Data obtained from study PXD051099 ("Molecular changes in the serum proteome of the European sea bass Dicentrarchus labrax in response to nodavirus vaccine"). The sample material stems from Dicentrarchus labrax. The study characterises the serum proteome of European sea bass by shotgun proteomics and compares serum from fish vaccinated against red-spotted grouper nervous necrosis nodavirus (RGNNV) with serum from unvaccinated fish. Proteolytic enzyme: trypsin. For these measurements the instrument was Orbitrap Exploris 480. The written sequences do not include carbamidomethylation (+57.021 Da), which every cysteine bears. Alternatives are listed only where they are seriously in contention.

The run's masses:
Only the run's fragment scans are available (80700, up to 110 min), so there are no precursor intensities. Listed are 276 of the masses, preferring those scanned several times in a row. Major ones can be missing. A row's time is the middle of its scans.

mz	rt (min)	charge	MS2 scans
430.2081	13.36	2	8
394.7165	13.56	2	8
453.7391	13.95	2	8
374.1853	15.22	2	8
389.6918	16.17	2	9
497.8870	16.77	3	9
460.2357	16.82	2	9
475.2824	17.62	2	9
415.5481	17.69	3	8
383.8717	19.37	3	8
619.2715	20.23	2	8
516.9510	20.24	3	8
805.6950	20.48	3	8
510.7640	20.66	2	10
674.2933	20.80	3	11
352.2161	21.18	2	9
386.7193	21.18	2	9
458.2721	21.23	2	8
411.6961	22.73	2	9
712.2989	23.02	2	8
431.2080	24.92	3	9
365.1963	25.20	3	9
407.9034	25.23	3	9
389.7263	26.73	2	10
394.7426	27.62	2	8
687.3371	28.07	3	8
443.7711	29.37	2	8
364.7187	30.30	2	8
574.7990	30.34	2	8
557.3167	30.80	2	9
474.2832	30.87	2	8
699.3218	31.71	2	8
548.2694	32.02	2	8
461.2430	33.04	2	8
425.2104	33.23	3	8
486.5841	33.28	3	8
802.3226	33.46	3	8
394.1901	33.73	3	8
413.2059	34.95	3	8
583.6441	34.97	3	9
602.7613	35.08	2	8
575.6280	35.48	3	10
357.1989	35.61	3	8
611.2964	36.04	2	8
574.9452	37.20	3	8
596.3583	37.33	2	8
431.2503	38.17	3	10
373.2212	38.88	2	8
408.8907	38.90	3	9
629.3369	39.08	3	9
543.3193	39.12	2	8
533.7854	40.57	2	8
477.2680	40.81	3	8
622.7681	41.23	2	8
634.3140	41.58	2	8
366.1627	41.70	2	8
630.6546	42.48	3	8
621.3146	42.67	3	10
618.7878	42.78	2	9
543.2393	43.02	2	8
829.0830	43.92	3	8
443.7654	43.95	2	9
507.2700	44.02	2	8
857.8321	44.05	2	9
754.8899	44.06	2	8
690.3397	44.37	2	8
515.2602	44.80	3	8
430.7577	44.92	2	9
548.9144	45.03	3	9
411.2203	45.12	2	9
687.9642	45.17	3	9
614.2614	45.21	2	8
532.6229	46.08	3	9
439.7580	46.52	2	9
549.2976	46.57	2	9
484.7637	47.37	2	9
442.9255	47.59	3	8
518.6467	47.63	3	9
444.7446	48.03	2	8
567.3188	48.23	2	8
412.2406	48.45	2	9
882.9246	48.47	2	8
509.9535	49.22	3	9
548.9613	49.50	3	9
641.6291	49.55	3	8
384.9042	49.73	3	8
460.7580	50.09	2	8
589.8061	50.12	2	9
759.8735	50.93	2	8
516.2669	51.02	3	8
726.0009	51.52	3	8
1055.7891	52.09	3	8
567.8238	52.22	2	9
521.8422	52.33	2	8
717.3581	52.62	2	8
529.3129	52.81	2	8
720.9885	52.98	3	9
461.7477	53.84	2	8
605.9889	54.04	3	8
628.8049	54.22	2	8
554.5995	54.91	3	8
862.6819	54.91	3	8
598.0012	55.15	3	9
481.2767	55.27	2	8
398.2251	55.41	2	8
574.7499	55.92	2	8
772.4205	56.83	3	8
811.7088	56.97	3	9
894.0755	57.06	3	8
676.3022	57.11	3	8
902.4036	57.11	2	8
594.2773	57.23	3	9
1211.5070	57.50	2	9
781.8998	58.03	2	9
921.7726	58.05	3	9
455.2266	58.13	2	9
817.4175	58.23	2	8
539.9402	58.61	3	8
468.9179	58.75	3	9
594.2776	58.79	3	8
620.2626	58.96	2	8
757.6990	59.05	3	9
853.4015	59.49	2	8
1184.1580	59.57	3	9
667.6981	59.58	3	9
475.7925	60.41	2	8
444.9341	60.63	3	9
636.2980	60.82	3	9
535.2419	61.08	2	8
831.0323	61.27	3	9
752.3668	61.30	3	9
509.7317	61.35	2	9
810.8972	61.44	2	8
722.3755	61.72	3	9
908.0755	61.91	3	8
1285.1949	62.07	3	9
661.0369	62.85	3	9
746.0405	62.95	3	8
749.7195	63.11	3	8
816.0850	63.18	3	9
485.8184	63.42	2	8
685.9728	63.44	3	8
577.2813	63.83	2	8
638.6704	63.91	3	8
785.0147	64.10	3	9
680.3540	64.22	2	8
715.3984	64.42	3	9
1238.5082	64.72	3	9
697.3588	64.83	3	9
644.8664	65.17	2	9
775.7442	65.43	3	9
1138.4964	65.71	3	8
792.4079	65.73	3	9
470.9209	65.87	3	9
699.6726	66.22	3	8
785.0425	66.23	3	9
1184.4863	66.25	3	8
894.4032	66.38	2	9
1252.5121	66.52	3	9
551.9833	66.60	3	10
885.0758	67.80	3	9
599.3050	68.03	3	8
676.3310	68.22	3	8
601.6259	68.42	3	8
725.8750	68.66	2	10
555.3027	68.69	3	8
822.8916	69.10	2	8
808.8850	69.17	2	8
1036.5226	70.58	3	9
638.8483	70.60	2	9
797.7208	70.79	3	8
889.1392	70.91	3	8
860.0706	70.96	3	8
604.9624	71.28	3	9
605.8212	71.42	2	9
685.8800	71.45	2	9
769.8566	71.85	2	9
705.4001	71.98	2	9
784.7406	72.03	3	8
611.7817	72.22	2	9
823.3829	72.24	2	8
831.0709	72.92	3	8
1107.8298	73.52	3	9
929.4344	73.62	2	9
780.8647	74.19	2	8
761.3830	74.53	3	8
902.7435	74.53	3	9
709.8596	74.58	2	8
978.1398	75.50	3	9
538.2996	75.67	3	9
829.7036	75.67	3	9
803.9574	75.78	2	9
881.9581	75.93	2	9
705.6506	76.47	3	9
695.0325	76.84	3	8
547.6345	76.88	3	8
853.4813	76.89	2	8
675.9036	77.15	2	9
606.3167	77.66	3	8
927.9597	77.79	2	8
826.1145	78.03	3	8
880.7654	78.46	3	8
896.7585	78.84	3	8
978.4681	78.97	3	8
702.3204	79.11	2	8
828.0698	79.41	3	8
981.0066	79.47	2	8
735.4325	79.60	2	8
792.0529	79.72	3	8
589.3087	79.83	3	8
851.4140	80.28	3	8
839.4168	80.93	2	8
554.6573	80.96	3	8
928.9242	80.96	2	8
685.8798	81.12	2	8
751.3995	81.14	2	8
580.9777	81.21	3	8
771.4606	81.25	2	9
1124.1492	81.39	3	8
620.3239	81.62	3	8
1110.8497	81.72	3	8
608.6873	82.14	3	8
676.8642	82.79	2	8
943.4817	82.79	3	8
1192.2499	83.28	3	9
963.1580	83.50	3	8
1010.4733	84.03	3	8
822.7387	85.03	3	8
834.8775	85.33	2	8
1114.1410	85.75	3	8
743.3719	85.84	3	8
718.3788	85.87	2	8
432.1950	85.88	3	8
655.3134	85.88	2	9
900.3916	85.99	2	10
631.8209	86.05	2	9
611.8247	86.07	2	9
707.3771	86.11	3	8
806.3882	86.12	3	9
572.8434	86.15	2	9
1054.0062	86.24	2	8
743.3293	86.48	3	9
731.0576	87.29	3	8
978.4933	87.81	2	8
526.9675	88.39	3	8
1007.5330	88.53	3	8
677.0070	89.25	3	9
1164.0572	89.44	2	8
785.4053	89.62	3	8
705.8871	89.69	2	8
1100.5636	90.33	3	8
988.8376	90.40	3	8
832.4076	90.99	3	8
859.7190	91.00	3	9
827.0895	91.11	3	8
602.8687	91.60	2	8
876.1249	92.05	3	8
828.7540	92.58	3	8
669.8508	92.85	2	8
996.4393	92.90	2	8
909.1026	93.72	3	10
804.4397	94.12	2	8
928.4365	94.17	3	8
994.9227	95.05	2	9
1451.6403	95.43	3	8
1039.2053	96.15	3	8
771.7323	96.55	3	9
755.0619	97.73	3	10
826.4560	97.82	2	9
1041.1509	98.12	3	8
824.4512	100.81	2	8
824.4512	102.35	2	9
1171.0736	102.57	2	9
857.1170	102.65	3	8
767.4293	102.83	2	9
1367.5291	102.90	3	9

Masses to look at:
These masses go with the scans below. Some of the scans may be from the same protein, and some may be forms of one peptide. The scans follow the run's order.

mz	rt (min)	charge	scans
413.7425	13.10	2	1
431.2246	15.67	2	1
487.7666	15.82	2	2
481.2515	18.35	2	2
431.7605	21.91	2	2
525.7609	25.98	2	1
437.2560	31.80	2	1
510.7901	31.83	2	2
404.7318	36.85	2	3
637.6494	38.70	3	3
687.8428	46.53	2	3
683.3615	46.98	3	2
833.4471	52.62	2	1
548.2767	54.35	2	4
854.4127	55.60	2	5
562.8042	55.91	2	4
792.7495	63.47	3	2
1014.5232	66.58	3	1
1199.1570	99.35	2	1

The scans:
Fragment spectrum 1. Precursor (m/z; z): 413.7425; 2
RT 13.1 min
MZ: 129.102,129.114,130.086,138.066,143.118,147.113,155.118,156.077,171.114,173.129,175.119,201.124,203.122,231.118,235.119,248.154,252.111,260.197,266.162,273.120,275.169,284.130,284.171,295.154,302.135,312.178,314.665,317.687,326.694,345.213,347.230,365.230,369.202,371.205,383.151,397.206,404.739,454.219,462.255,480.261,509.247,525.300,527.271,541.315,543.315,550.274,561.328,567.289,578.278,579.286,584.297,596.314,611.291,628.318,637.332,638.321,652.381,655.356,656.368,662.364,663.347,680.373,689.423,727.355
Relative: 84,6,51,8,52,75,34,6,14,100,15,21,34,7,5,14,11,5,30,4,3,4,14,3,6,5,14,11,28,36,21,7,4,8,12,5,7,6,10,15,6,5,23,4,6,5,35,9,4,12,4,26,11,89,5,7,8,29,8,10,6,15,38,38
Labelled peaks:
- 129.102: y1-18
- 130.086: y1-17
- 147.113: y1
- 248.154: b2-18
- 260.197: y2
- 266.162: b2
- 302.135: int. VDS
- 345.213: y6^2+
- 347.230: y3
- 365.230: b3
- 404.739: precursor-18^2+
- 462.255: y4
- 480.261: b4
- 543.315: y5-18
- 561.328: y5
- 567.289: b5
- 652.381: a6
- 662.364: b6-18
- 663.347: b6-17
- 680.373: b6
- 689.423: y6
Interpretation: HKVDSLK
Certainty: 99%
Not ruled out: -

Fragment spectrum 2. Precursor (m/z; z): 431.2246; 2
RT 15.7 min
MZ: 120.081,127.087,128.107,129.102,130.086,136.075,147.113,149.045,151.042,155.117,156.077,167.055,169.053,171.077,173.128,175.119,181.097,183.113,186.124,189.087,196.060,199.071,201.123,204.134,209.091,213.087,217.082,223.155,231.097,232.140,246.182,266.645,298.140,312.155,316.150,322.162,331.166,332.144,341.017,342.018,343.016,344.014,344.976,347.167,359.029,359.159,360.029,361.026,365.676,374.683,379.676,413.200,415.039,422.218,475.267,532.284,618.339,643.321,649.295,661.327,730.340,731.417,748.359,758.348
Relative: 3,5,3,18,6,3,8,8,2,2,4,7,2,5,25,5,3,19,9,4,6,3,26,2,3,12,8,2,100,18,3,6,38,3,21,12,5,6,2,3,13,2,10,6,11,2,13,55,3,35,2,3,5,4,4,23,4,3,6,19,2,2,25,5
Labelled peaks:
- 173.128: a2
- 175.119: y1
- 183.113: b2-18
- 201.123: b2
- 232.140: y2
- 266.645: y5^2+
- 312.155: b3-18
- 322.162: y6-18^2+
- 331.166: y6^2+
- 347.167: y3
- 365.676: y7-18^2+
- 374.683: y7^2+
- 422.218: precursor-18^2+
- 475.267: y4
- 532.284: y5
- 643.321: y6-18
- 661.327: y6
- 748.359: y7
Interpretation: LSEGKDGR
Certainty: 99%
Not ruled out: -

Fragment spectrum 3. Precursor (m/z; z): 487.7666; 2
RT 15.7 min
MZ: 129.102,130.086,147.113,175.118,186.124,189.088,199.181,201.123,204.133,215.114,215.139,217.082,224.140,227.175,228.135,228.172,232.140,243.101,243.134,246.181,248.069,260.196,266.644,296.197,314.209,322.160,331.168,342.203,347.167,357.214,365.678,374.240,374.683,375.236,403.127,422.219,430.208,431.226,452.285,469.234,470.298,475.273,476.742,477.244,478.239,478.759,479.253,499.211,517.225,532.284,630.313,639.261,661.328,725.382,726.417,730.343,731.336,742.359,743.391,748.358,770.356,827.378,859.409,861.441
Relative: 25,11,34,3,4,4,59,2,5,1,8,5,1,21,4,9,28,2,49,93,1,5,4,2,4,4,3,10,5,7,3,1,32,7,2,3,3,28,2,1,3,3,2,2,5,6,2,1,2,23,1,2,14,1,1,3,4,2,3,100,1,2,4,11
Against scan 2, the neutral mass is about 113.08 Da heavier. Recurring here: that scan's y2, y3, y5, y5^2+, y6, y6^2+, y7 and y7^2+. Moved by the same mass: scan 2's b2 to 314.209 (b3 here).
Labelled peaks:
- 175.118: y1
- 186.124: int. GK
- 189.088: int. SE-28
- 199.181: a2
- 201.123: int. LS
- 215.114: y2-17
- 217.082: int. SE
- 227.175: b2
- 232.140: y2
- 266.644: y5^2+
- 296.197: b3-18
- 314.209: b3
- 322.160: y6-18^2+
- 331.168: y6^2+
- 347.167: y3
- 365.678: y7-18^2+
- 374.683: y7^2+
- 422.219: y8-18^2+
- 431.226: y8^2+
- 478.759: precursor-18^2+
- 479.253: precursor-17^2+
- 532.284: y5
- 661.328: y6
- 725.382: b7-18
- 730.343: y7-18
- 731.336: y7-17
- 743.391: b7
- 748.358: y7
- 861.441: y8
Interpretation: LLSEGKDGR
Certainty: 99%
Not ruled out: -

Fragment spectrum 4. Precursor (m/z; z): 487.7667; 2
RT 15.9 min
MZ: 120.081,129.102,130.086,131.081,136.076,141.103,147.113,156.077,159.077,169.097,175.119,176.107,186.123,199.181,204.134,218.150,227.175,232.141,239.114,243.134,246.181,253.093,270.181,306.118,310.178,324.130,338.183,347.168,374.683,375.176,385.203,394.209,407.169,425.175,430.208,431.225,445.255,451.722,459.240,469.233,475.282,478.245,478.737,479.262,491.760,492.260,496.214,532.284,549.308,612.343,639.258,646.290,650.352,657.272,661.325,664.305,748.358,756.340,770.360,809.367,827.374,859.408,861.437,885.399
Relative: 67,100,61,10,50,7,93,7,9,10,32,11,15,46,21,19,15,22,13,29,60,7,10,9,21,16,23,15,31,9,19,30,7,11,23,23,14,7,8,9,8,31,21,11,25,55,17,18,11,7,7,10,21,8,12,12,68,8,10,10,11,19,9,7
The same precursor as scan 3 and at about the same time. Shared peaks include that scan's y2, y3, y5, y6, y7, y7^2+, y8 and y8^2+.
Labelled peaks:
- 175.119: y1
- 199.181: a2
- 227.175: b2
- 232.141: y2
- 347.168: y3
- 374.683: y7^2+
- 431.225: y8^2+
- 532.284: y5
- 661.325: y6
- 748.358: y7
- 861.437: y8
Interpretation: LLSEGKDGR
Certainty: 99%
Not ruled out: -

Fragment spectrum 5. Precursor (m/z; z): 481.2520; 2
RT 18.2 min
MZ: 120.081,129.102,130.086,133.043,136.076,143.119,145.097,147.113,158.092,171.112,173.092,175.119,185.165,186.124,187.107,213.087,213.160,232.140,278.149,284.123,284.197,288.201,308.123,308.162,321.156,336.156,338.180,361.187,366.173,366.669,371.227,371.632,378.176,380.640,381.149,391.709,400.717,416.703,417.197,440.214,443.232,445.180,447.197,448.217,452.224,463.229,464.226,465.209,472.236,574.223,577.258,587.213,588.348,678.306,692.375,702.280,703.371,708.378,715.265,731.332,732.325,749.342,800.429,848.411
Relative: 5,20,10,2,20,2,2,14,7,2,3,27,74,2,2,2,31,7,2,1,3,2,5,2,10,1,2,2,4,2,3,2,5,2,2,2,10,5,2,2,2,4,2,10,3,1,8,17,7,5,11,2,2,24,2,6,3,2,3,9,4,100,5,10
Labelled peaks:
- 143.119: int. VA-28
- 145.097: int. AT-28
- 158.092: y1-17
- 171.112: int. VA
- 173.092: int. AT
- 175.119: y1
- 185.165: a2
- 213.160: b2
- 232.140: y2
- 284.197: b3
- 361.187: y3
- 366.173: y7-18^2+
- 448.217: y4
- 577.258: y5
- 678.306: y6
- 731.332: y7-18
- 749.342: y7
- 848.411: y8
Interpretation: LVATESEGR
Certainty: 99%
Not ruled out: -

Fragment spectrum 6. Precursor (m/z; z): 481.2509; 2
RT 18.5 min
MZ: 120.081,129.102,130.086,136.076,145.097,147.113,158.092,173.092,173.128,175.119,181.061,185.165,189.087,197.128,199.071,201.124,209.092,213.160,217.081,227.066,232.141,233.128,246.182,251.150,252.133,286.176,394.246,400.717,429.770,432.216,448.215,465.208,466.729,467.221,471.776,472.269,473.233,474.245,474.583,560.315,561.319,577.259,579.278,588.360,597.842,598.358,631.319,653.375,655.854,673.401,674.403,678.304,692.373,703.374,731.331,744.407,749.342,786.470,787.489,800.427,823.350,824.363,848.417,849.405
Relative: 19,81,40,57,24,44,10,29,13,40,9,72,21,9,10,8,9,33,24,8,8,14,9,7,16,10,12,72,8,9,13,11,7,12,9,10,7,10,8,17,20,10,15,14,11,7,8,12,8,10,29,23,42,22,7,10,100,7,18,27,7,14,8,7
Same precursor as scan 5 and at about the same time. Recurring here: that scan's b2, y1, y2, y4, y5, y6, y7 and y8.
Labelled peaks:
- 158.092: y1-17
- 175.119: y1
- 185.165: a2
- 213.160: b2
- 232.141: y2
- 448.215: y4
- 577.259: y5
- 678.304: y6
- 731.331: y7-18
- 749.342: y7
- 848.417: y8
Interpretation: LVATESEGR
Certainty: 99%
Not ruled out: -

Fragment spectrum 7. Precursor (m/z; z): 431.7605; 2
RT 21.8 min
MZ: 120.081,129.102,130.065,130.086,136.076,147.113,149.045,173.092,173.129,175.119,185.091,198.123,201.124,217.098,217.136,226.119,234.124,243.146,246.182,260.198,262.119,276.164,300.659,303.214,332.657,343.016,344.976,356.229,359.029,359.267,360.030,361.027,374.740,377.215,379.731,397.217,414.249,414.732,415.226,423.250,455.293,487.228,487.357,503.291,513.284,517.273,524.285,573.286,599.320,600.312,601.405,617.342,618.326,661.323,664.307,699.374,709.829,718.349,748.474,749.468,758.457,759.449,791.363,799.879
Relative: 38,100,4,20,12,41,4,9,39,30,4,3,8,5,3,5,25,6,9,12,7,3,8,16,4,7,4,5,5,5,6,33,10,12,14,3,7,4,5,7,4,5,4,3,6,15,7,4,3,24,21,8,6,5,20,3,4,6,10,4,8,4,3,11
Labelled peaks:
- 120.081: immonium F
- 129.102: y1-18
- 130.086: y1-17
- 147.113: y1
- 234.124: a2
- 246.182: y2
- 262.119: b2
- 300.659: b5-17^2+
- 356.229: int. NKL
- 359.267: y3
- 374.740: y6^2+
- 423.250: precursor-17^2+
- 487.228: b4-17
- 487.357: y4
- 600.312: b5-17
- 601.405: y5
- 617.342: b5
- 748.474: y6
Interpretation: NFNKLVK
Certainty: 99%
Not ruled out: -

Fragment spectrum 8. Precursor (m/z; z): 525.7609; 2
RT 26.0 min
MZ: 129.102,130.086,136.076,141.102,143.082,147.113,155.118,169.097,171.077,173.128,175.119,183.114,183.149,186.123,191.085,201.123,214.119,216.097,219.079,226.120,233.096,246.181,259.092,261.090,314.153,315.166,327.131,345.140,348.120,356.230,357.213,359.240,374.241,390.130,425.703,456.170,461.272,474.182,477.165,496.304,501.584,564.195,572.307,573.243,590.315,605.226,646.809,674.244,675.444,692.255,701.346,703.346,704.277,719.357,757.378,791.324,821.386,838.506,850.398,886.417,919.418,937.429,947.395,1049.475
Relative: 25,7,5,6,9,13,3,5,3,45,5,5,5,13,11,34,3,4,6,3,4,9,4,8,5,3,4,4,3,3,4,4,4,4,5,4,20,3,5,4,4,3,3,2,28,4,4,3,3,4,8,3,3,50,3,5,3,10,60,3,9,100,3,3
Labelled peaks:
- 129.102: y1-18
- 130.086: y1-17
- 147.113: y1
- 173.128: a2
- 183.114: b2-18
- 191.085: int. SM-28
- 201.123: b2
- 216.097: int. SQ
- 219.079: int. SM
- 233.096: int. ME-28
- 246.181: y2
- 259.092: int. EE
- 261.090: int. ME
- 314.153: b3-18
- 315.166: int. SQV
- 327.131: int. ESQ-18
- 345.140: int. ESQ
- 348.120: int. SME
- 356.230: y3-18
- 357.213: y3-17
- 374.241: y3
- 390.130: int. MEE
- 425.703: y7^2+
- 461.272: y4
- 474.182: int. EESQ
- 477.165: int. SMEE
- 572.307: y5-18
- 590.315: y5
- 701.346: y6-18
- 719.357: y6
- 850.398: y7
- 919.418: y8-18
- 937.429: y8
Interpretation: ISMEESQVK
Certainty: 99%
Not ruled out: -

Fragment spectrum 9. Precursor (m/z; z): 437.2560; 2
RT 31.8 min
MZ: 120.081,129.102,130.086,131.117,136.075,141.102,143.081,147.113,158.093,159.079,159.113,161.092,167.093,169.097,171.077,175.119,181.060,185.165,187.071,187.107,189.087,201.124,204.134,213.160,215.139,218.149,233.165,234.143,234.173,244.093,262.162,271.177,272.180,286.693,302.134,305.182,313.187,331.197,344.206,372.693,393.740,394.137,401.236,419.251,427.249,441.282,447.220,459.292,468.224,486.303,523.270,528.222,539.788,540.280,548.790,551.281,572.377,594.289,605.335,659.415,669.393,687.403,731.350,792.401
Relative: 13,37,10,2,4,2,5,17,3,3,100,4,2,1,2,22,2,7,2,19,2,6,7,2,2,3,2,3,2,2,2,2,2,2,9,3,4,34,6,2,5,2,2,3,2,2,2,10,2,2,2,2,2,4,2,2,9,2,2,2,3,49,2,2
Labelled peaks:
- 129.102: y1-18
- 130.086: y1-17
- 147.113: y1
- 159.113: a2
- 169.097: b2-18
- 187.107: b2
- 234.143: y2
- 286.693: y5^2+
- 302.134: b3
- 313.187: y3-18
- 331.197: y3
- 344.206: y6^2+
- 393.740: y7^2+
- 441.282: y4-18
- 459.292: y4
- 572.377: y5
- 669.393: y6-18
- 687.403: y6
Interpretation: SVDIKPSK
Certainty: 99%
Not ruled out: -

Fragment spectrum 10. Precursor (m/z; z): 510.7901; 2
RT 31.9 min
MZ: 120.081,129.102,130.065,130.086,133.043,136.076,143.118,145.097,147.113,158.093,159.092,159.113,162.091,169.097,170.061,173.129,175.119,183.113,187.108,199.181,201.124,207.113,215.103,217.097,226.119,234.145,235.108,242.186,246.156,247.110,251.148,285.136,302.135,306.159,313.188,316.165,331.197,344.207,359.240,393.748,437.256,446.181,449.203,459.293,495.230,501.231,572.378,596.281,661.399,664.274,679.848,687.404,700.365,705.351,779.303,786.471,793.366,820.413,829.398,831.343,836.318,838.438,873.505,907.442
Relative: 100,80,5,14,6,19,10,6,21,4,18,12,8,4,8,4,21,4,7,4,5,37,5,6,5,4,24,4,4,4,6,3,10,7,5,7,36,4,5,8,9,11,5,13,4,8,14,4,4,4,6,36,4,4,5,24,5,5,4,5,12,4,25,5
Relative to scan 9, the neutral mass is about 147.07 Da heavier. Recurring here: scan 9's y1, y2, y3, y4, y5, y6 and y6^2+. Shifted by that mass: scan 9's b3 to 449.203 (b4 here).
Labelled peaks:
- 120.081: immonium F
- 129.102: y1-18
- 130.086: y1-17
- 147.113: y1
- 159.113: int. SV-28
- 169.097: int. SV-18
- 187.108: int. SV
- 207.113: a2
- 215.103: int. VD
- 217.097: b2-18
- 234.145: y2
- 235.108: b2
- 242.186: int. IK
- 302.135: int. SVD
- 313.188: y3-18
- 316.165: b3-18
- 331.197: y3
- 344.207: y6^2+
- 437.256: y8^2+
- 449.203: b4
- 459.293: y4
- 572.378: y5
- 687.404: y6
- 786.471: y7
- 873.505: y8
Interpretation: FSVDIKPSK
Certainty: 99%
Not ruled out: -

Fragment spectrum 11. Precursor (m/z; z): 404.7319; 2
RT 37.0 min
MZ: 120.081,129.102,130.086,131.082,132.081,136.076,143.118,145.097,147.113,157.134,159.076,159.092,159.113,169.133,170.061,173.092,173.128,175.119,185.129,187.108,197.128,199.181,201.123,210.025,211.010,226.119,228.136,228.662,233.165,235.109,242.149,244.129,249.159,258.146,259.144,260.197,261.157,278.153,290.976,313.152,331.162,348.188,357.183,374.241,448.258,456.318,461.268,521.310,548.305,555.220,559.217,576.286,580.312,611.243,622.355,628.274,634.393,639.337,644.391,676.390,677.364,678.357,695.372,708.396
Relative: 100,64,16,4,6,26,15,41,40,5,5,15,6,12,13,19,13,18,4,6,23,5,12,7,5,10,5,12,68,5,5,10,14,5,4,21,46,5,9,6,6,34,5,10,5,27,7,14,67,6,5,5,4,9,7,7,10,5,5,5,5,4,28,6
Labelled peaks:
- 120.081: immonium F
- 129.102: y1-18
- 130.086: y1-17
- 147.113: y1
- 173.128: int. SI-28
- 201.123: int. SI
- 233.165: a2
- 244.129: y2-17
- 261.157: b2
- 331.162: y3-17
- 348.188: b3
- 461.268: b4
- 548.305: b5
- 677.364: y6-18
- 678.357: y6-17
- 695.372: y6
Interpretation: LFSISNK
Certainty: 95%
Not ruled out: -

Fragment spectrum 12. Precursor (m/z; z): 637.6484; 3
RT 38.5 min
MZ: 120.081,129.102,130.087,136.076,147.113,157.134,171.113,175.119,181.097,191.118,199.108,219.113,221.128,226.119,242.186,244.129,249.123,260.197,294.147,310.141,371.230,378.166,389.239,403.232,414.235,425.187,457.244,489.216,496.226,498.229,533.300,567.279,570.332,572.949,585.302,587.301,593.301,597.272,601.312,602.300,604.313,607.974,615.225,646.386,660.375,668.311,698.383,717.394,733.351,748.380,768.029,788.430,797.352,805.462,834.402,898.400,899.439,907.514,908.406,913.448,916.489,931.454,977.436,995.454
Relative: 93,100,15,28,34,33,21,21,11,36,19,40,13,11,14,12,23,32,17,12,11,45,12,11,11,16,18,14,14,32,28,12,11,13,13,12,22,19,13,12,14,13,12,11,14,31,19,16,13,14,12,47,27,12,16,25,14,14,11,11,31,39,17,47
Labelled peaks:
- 120.081: immonium F
- 129.102: y1-18
- 130.087: y1-17
- 147.113: y1
- 171.113: int. PT-28
- 181.097: int. PT-18
- 191.118: a2
- 199.108: int. PT
- 219.113: b2
- 226.119: int. QP
- 242.186: int. LK
- 244.129: int. ATA
- 294.147: y2
- 425.187: y3
- 496.226: y4
- 498.229: y9^2+
- 597.272: y5
- 604.313: y6-64
- 660.375: b6
- 668.311: y6
- 717.394: b7
- 733.351: y7-64
- 788.430: b8
- 797.352: y7
- 834.402: y8-64
- 898.400: y8
- 916.489: b9
- 931.454: y9-64
- 977.436: y9-18
- 995.454: y9
Interpretation: FALKAEGAQPTEATAMM[Oxidation]K
Certainty: 95%
Not ruled out: FALKAEGAQPTEATAM[Oxidation]MK 5%
The doubt is over which residue is modified.

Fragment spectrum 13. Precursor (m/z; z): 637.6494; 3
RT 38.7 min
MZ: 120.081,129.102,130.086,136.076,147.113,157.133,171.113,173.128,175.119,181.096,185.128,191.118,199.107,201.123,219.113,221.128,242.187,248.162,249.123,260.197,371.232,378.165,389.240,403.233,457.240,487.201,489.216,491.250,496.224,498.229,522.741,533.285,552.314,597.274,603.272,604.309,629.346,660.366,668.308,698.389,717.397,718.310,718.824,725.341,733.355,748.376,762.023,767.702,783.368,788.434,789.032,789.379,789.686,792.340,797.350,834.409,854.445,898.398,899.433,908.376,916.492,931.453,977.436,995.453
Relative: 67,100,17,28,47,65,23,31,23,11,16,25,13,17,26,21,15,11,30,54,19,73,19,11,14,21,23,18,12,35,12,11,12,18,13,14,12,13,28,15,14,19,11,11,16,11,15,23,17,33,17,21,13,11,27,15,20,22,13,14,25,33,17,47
Same precursor as scan 12 and at about the same time. A modification may sit on another residue here, which would move the fragments between the two sites. Shared peaks include scan 12's y1, y4, y5, y6, y7, y8, y9 and y9^2+.
Labelled peaks:
- 120.081: immonium F
- 129.102: y1-18
- 130.086: y1-17
- 147.113: y1
- 191.118: a2
- 219.113: b2
- 496.224: y4
- 498.229: y9^2+
- 597.274: y5
- 604.309: y6-64
- 660.366: b6
- 668.308: y6
- 717.397: b7
- 733.355: y7-64
- 788.434: b8
- 797.350: y7
- 898.398: y8
- 916.492: b9
- 931.453: y9-64
- 977.436: y9-18
- 995.453: y9
Interpretation: FALKAEGAQPTEATAM[Oxidation]MK
Certainty: 50%
Not ruled out: FALKAEGAQPTEATAMM[Oxidation]K 50%
The doubt is over which residue is modified.

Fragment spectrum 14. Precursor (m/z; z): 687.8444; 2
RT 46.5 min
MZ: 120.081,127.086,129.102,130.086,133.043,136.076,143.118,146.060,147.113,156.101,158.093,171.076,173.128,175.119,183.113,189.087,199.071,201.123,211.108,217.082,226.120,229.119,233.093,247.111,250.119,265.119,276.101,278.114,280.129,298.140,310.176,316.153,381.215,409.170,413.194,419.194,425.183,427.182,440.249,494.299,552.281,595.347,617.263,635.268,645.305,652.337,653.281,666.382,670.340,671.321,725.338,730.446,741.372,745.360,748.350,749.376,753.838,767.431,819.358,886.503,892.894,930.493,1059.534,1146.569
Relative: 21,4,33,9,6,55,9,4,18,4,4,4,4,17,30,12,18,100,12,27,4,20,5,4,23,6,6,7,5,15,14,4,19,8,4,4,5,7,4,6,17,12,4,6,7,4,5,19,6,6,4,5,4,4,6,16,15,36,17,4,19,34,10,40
Labelled peaks:
- 129.102: y1-18
- 130.086: y1-17
- 136.076: immonium Y
- 147.113: y1
- 189.087: int. SE-28
- 199.071: int. SE-18
- 201.123: a2
- 211.108: b2-18
- 217.082: int. SE
- 229.119: b2
- 265.119: int. YT
- 298.140: b3-18
- 310.176: y2
- 316.153: b3
- 381.215: y3
- 427.182: b4-18
- 494.299: y4
- 595.347: y5
- 666.382: y6
- 767.431: y7
- 930.493: y8
- 1059.534: y9
- 1146.569: y10
Interpretation: EVSEYTATIAYK
Certainty: 99%
Not ruled out: -

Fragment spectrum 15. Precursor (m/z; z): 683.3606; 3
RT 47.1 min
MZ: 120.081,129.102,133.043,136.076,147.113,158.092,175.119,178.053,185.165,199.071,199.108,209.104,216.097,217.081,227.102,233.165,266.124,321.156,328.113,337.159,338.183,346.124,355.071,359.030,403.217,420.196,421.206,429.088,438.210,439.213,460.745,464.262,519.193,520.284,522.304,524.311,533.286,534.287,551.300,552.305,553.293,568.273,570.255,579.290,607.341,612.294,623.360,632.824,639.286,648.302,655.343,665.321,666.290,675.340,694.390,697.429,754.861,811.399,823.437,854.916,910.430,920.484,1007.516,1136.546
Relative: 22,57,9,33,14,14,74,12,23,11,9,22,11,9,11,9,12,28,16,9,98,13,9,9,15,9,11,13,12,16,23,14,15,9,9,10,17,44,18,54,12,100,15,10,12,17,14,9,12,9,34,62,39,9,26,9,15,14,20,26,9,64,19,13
Labelled peaks:
- 136.076: immonium Y
- 158.092: y1-17
- 175.119: y1
- 185.165: a2
- 403.217: y7-18^2+
- 460.745: y8^2+
- 522.304: y4
- 623.360: y5
- 694.390: y6
- 697.429: b6
- 823.437: y7
- 920.484: y8
- 1007.516: y9
- 1136.546: y10
Interpretation: LVKDLQSQESPEATAYLR
Certainty: 98%
Not ruled out: -

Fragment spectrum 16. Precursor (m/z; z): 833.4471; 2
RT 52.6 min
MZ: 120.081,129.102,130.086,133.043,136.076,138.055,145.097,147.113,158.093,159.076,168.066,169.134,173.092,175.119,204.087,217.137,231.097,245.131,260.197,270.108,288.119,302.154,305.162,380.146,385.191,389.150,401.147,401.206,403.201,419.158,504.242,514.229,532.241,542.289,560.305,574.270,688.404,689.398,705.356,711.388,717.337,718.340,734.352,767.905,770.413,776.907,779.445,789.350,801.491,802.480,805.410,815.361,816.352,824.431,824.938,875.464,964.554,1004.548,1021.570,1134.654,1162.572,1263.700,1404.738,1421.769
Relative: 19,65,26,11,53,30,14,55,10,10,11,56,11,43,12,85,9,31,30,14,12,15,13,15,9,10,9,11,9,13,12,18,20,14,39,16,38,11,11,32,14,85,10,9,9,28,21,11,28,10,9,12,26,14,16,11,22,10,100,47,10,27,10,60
Labelled peaks:
- 129.102: y1-18
- 130.086: y1-17
- 136.076: immonium Y
- 147.113: y1
- 159.076: int. GT
- 217.137: a2
- 231.097: int. TE
- 245.131: b2
- 260.197: y2
- 270.108: int. GTE-18
- 288.119: int. GTE
- 302.154: b3
- 385.191: b4-18
- 401.206: int. GTEL
- 403.201: b4
- 419.158: int. MGTE
- 514.229: b5-18
- 532.241: b5
- 542.289: y5-18
- 560.305: y5
- 688.404: y6
- 711.388: y13^2+
- 767.905: y14-18^2+
- 776.907: y14^2+
- 801.491: y7
- 824.938: precursor-17^2+
- 964.554: y8
- 1004.548: y9-17
- 1021.570: y9
- 1134.654: y10
- 1263.700: y11
- 1404.738: y13-17
- 1421.769: y13
Interpretation: IMGTELGYIKGNELK
Certainty: 99%
Not ruled out: -

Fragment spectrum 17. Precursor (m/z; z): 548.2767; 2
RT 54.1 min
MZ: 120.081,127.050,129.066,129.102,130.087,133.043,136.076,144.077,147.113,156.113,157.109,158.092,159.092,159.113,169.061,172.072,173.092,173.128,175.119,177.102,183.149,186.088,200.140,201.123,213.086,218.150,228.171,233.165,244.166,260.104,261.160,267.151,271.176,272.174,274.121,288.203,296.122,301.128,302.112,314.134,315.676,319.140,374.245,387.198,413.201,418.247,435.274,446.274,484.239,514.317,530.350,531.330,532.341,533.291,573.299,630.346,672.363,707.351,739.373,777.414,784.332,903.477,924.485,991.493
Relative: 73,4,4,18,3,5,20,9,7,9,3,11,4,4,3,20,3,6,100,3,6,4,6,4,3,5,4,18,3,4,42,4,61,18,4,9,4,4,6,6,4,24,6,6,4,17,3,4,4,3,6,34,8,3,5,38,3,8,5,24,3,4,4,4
Labelled peaks:
- 120.081: immonium F
- 129.102: y1-18
- 130.087: y1-17
- 144.077: a2
- 147.113: y1
- 172.072: b2
- 200.140: y2-18
- 201.123: y2-17
- 218.150: y2
- 267.151: y5^2+
- 296.122: int. PDT-18
- 301.128: b3-18
- 302.112: b3-17
- 314.134: int. PDT
- 315.676: y6^2+
- 319.140: b3
- 413.201: int. PDTV
- 484.239: int. PDTVA
- 533.291: y5
- 630.346: y6
- 777.414: y7
- 924.485: y8
Interpretation: NGFFPDTVAK
Certainty: 99%
Not ruled out: -

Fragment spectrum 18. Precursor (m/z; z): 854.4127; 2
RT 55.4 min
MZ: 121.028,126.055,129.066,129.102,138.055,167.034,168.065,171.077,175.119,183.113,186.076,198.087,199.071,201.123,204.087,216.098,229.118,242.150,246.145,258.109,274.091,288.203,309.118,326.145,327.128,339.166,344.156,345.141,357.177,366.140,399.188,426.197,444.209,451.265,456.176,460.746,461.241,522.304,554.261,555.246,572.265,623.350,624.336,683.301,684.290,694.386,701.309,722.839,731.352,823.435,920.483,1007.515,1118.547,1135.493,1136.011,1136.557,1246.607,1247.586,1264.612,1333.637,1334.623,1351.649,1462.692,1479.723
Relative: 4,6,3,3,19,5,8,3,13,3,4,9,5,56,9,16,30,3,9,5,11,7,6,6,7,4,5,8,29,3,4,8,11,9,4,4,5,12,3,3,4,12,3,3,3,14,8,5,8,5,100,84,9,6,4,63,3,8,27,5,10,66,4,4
Compared with scan 15, this peptide measures about 340.25 Da lighter. The peaks in common include scan 15's y4, y5, y6, y7, y8, y8^2+, y9 and y10. Moved by the same mass: scan 15's b6 to 357.177 (b3 here).
Labelled peaks:
- 175.119: y1
- 198.087: int. QS-18
- 201.123: a2
- 216.098: int. QS
- 229.118: b2
- 242.150: int. LQ
- 258.109: int. QE
- 288.203: y2
- 326.145: int. QSQ-18
- 327.128: int. SQE-18
- 339.166: b3-18
- 344.156: int. QSQ
- 345.141: int. SQE
- 357.177: b3
- 399.188: int. PEAT
- 426.197: b4-18
- 444.209: b4
- 451.265: y3
- 460.746: y8^2+
- 522.304: y4
- 554.261: b5-18
- 555.246: b5-17
- 572.265: b5
- 623.350: y5
- 683.301: b6-18
- 694.386: y6
- 701.309: b6
- 731.352: y13-18^2+
- 823.435: y7
- 920.483: y8
- 1007.515: y9
- 1118.547: y10-18
- 1136.557: y10
- 1246.607: y11-18
- 1247.586: y11-17
- 1264.612: y11
- 1333.637: y12-18
- 1334.623: y12-17
- 1351.649: y12
- 1462.692: y13-17
Interpretation: DLQSQESPEATAYLR
Certainty: 99%
Not ruled out: -

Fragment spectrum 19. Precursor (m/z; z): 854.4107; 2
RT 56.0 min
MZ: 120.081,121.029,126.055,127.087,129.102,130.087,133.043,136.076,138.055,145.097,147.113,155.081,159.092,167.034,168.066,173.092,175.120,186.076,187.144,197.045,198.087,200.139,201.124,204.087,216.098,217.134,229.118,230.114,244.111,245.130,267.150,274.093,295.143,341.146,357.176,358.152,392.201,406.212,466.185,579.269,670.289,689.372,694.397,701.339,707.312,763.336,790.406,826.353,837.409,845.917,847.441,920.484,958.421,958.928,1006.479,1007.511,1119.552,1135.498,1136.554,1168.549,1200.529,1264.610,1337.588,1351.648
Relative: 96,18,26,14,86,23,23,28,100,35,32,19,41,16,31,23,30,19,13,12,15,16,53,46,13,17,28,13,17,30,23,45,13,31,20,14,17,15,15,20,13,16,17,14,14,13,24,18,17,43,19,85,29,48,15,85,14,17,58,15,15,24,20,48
The same precursor as scan 18. The peaks in common include that scan's b3, y1, y6, y8, y9, y10, y11 and y12.
Labelled peaks:
- 136.076: immonium Y
- 175.120: y1
- 201.124: a2
- 229.118: b2
- 357.176: b3
- 694.397: y6
- 920.484: y8
- 1007.511: y9
- 1119.552: y10-17
- 1136.554: y10
- 1264.610: y11
- 1351.648: y12
Interpretation: DLQSQESPEATAYLR
Certainty: 99%
Not ruled out: -

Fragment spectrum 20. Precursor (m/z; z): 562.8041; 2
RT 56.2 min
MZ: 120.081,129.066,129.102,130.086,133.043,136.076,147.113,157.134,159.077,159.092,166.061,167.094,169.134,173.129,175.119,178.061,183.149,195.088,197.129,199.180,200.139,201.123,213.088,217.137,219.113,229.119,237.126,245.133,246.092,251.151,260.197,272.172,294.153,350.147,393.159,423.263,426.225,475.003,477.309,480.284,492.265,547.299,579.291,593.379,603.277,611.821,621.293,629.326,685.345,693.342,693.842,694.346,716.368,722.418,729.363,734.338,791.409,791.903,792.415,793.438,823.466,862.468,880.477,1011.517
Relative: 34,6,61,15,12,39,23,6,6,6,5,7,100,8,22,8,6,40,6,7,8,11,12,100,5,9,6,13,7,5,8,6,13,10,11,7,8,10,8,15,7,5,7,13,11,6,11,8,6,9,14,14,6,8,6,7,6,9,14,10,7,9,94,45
Relative to scan 16, this peptide measures about 541.29 Da lighter. The peaks in common include scan 16's b2, y1 and y2. Shifted by that mass: that scan's y8 to 423.263 (y3 here), y9 to 480.284 (y4 here), y11 to 722.418 (y6 here), y13 to 880.477 (y8 here).
Labelled peaks:
- 129.102: y1-18
- 130.086: y1-17
- 136.076: immonium Y
- 147.113: y1
- 217.137: a2
- 245.133: b2
- 260.197: y2
- 423.263: y3
- 480.284: y4
- 722.418: y6
- 823.466: y7
- 862.468: y8-18
- 880.477: y8
- 1011.517: y9
Interpretation: IMGTELGYIK
Certainty: 99%
Not ruled out: -

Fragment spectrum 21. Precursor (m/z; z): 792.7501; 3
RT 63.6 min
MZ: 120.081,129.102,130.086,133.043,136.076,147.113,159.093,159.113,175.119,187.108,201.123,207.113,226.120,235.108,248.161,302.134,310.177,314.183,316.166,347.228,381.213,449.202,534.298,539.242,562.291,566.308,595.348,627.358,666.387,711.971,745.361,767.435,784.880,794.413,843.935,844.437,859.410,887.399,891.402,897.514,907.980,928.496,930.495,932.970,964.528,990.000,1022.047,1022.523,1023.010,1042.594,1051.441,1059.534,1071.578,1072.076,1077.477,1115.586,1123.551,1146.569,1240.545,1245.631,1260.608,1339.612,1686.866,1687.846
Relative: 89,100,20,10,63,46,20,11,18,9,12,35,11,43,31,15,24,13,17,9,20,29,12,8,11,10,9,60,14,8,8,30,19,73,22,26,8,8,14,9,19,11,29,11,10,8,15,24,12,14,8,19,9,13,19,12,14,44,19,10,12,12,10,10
Compared with scan 14, this peptide measures about 1001.55 Da heavier. Shared peaks include scan 14's y2, y3, y5, y6, y7, y8, y9 and y10.
Labelled peaks:
- 120.081: immonium F
- 129.102: y1-18
- 130.086: y1-17
- 136.076: immonium Y
- 147.113: y1
- 159.113: int. SV-28
- 187.108: int. SV
- 207.113: a2
- 235.108: b2
- 302.134: int. SVD
- 310.177: y2
- 316.166: b3-18
- 381.213: y3
- 449.202: b4
- 562.291: b5
- 566.308: b10^2+
- 595.348: y5
- 666.387: y6
- 767.435: y7
- 843.935: y15^2+
- 844.437: y15^2+ iso1
- 907.980: y16^2+
- 930.495: y8
- 932.970: b17-18^2+
- 964.528: y17^2+
- 990.000: b18-17^2+
- 1022.047: y18^2+
- 1059.534: y9
- 1071.578: y19^2+
- 1072.076: y19^2+ iso1
- 1115.586: b20^2+
- 1146.569: y10
- 1245.631: y11
- 1686.866: y15
Interpretation: FSVDIKPSKEVSEYTATIAYK
Certainty: 99%
Not ruled out: -

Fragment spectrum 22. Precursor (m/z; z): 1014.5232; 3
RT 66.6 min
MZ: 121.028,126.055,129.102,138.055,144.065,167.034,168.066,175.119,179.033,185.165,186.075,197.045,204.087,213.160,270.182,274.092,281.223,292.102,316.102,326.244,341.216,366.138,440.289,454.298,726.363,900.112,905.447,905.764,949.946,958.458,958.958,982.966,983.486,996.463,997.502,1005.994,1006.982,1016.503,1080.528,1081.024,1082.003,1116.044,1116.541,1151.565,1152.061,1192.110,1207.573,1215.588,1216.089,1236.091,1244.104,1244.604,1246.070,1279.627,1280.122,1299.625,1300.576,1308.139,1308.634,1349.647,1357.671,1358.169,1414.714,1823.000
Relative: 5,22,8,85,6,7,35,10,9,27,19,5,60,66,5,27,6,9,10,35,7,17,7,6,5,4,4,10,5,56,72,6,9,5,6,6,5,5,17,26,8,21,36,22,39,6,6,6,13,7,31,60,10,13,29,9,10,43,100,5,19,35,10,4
Labelled peaks:
- 175.119: y1
- 185.165: a2
- 213.160: b2
- 270.182: int. IVG
- 326.244: b3
- 726.363: y13^2+
- 905.447: y26^3+
- 949.946: y17-17^2+
- 958.458: y17^2+
- 958.958: y17^2+ iso1
- 1005.994: y18-18^2+
- 1080.528: y19^2+
- 1081.024: y19^2+ iso1
- 1116.044: y20^2+
- 1116.541: y20^2+ iso1
- 1151.565: y21^2+
- 1152.061: y21^2+ iso1
- 1215.588: y22^2+
- 1216.089: y22^2+ iso1
- 1244.104: y23^2+
- 1244.604: y23^2+ iso1
- 1279.627: y24^2+
- 1280.122: y24^2+ iso1
- 1299.625: y25-17^2+
- 1308.139: y25^2+
- 1308.634: y25^2+ iso1
- 1357.671: y26^2+
- 1358.169: y26^2+ iso1
Interpretation: VLIVGAGQAAMIPHTEGESSCRPLFSGVR at M+2
Certainty: 90%
Not ruled out: -

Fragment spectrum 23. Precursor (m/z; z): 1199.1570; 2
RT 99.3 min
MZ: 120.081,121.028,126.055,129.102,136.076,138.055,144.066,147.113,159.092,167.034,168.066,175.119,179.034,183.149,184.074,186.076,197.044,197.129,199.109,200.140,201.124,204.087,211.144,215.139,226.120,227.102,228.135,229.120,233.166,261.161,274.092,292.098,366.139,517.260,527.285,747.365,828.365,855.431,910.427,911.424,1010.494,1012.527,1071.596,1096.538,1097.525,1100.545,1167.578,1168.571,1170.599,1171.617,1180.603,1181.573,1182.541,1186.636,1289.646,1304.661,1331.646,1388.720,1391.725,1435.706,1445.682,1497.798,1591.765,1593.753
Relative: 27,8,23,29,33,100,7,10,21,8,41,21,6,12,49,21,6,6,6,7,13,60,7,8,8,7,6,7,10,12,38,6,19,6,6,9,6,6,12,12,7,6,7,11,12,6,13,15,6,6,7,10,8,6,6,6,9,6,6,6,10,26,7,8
Labelled peaks:
- 120.081: immonium F
- 129.102: y1-18
- 147.113: y1
- 200.140: y2-18
- 201.124: y2-17
- 233.166: a2
- 261.161: b2
- 855.431: y9
- 1497.798: y15
Interpretation: FIIPTASGLPLTFALSGTFTSGAK
Certainty: 60%
Not ruled out: -

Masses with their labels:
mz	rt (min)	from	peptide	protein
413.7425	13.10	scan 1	HKVDSLK	pum2
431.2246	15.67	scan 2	LSEGKDGR	pum2
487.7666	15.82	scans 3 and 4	LLSEGKDGR	pum2
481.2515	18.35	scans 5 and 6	LVATESEGR	pum2
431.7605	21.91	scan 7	NFNKLVK	pum2
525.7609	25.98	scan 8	ISMEESQVK	pum2
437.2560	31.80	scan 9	SVDIKPSK	pum2
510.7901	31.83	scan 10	FSVDIKPSK	pum2
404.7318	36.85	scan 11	LFSISNK	pum2
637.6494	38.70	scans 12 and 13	FALKAEGAQPTEATAMM[Oxidation]K (site uncertain)	pum2
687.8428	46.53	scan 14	EVSEYTATIAYK	pum2
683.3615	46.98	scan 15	LVKDLQSQESPEATAYLR	pum2
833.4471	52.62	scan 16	IMGTELGYIKGNELK	pum2
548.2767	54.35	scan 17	NGFFPDTVAK	pum2
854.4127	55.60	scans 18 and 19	DLQSQESPEATAYLR	pum2
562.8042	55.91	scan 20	IMGTELGYIK	pum2
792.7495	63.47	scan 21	FSVDIKPSKEVSEYTATIAYK	pum2
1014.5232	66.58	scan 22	VLIVGAGQAAMIPHTEGESSCRPLFSGVR at M+2	pum2
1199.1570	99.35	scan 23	FIIPTASGLPLTFALSGTFTSGAK (uncertain)	pum2, if the peptide is right

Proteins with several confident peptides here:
- Scans 1, 2, 3, 4, 5, 6, 7, 8, 9, 10, 11, 12, 13, 14, 15, 16, 17, 18, 19, 20, 21 and 22: 18 peptides of Vitellogenin domain-containing protein (pum2, A0A8C4GTF6). These scans cover residues 669-678, 693-701, 711-747, 863-871, 883-918 and 948-1002 of its 3268 residues. Scan 23 may belong here too.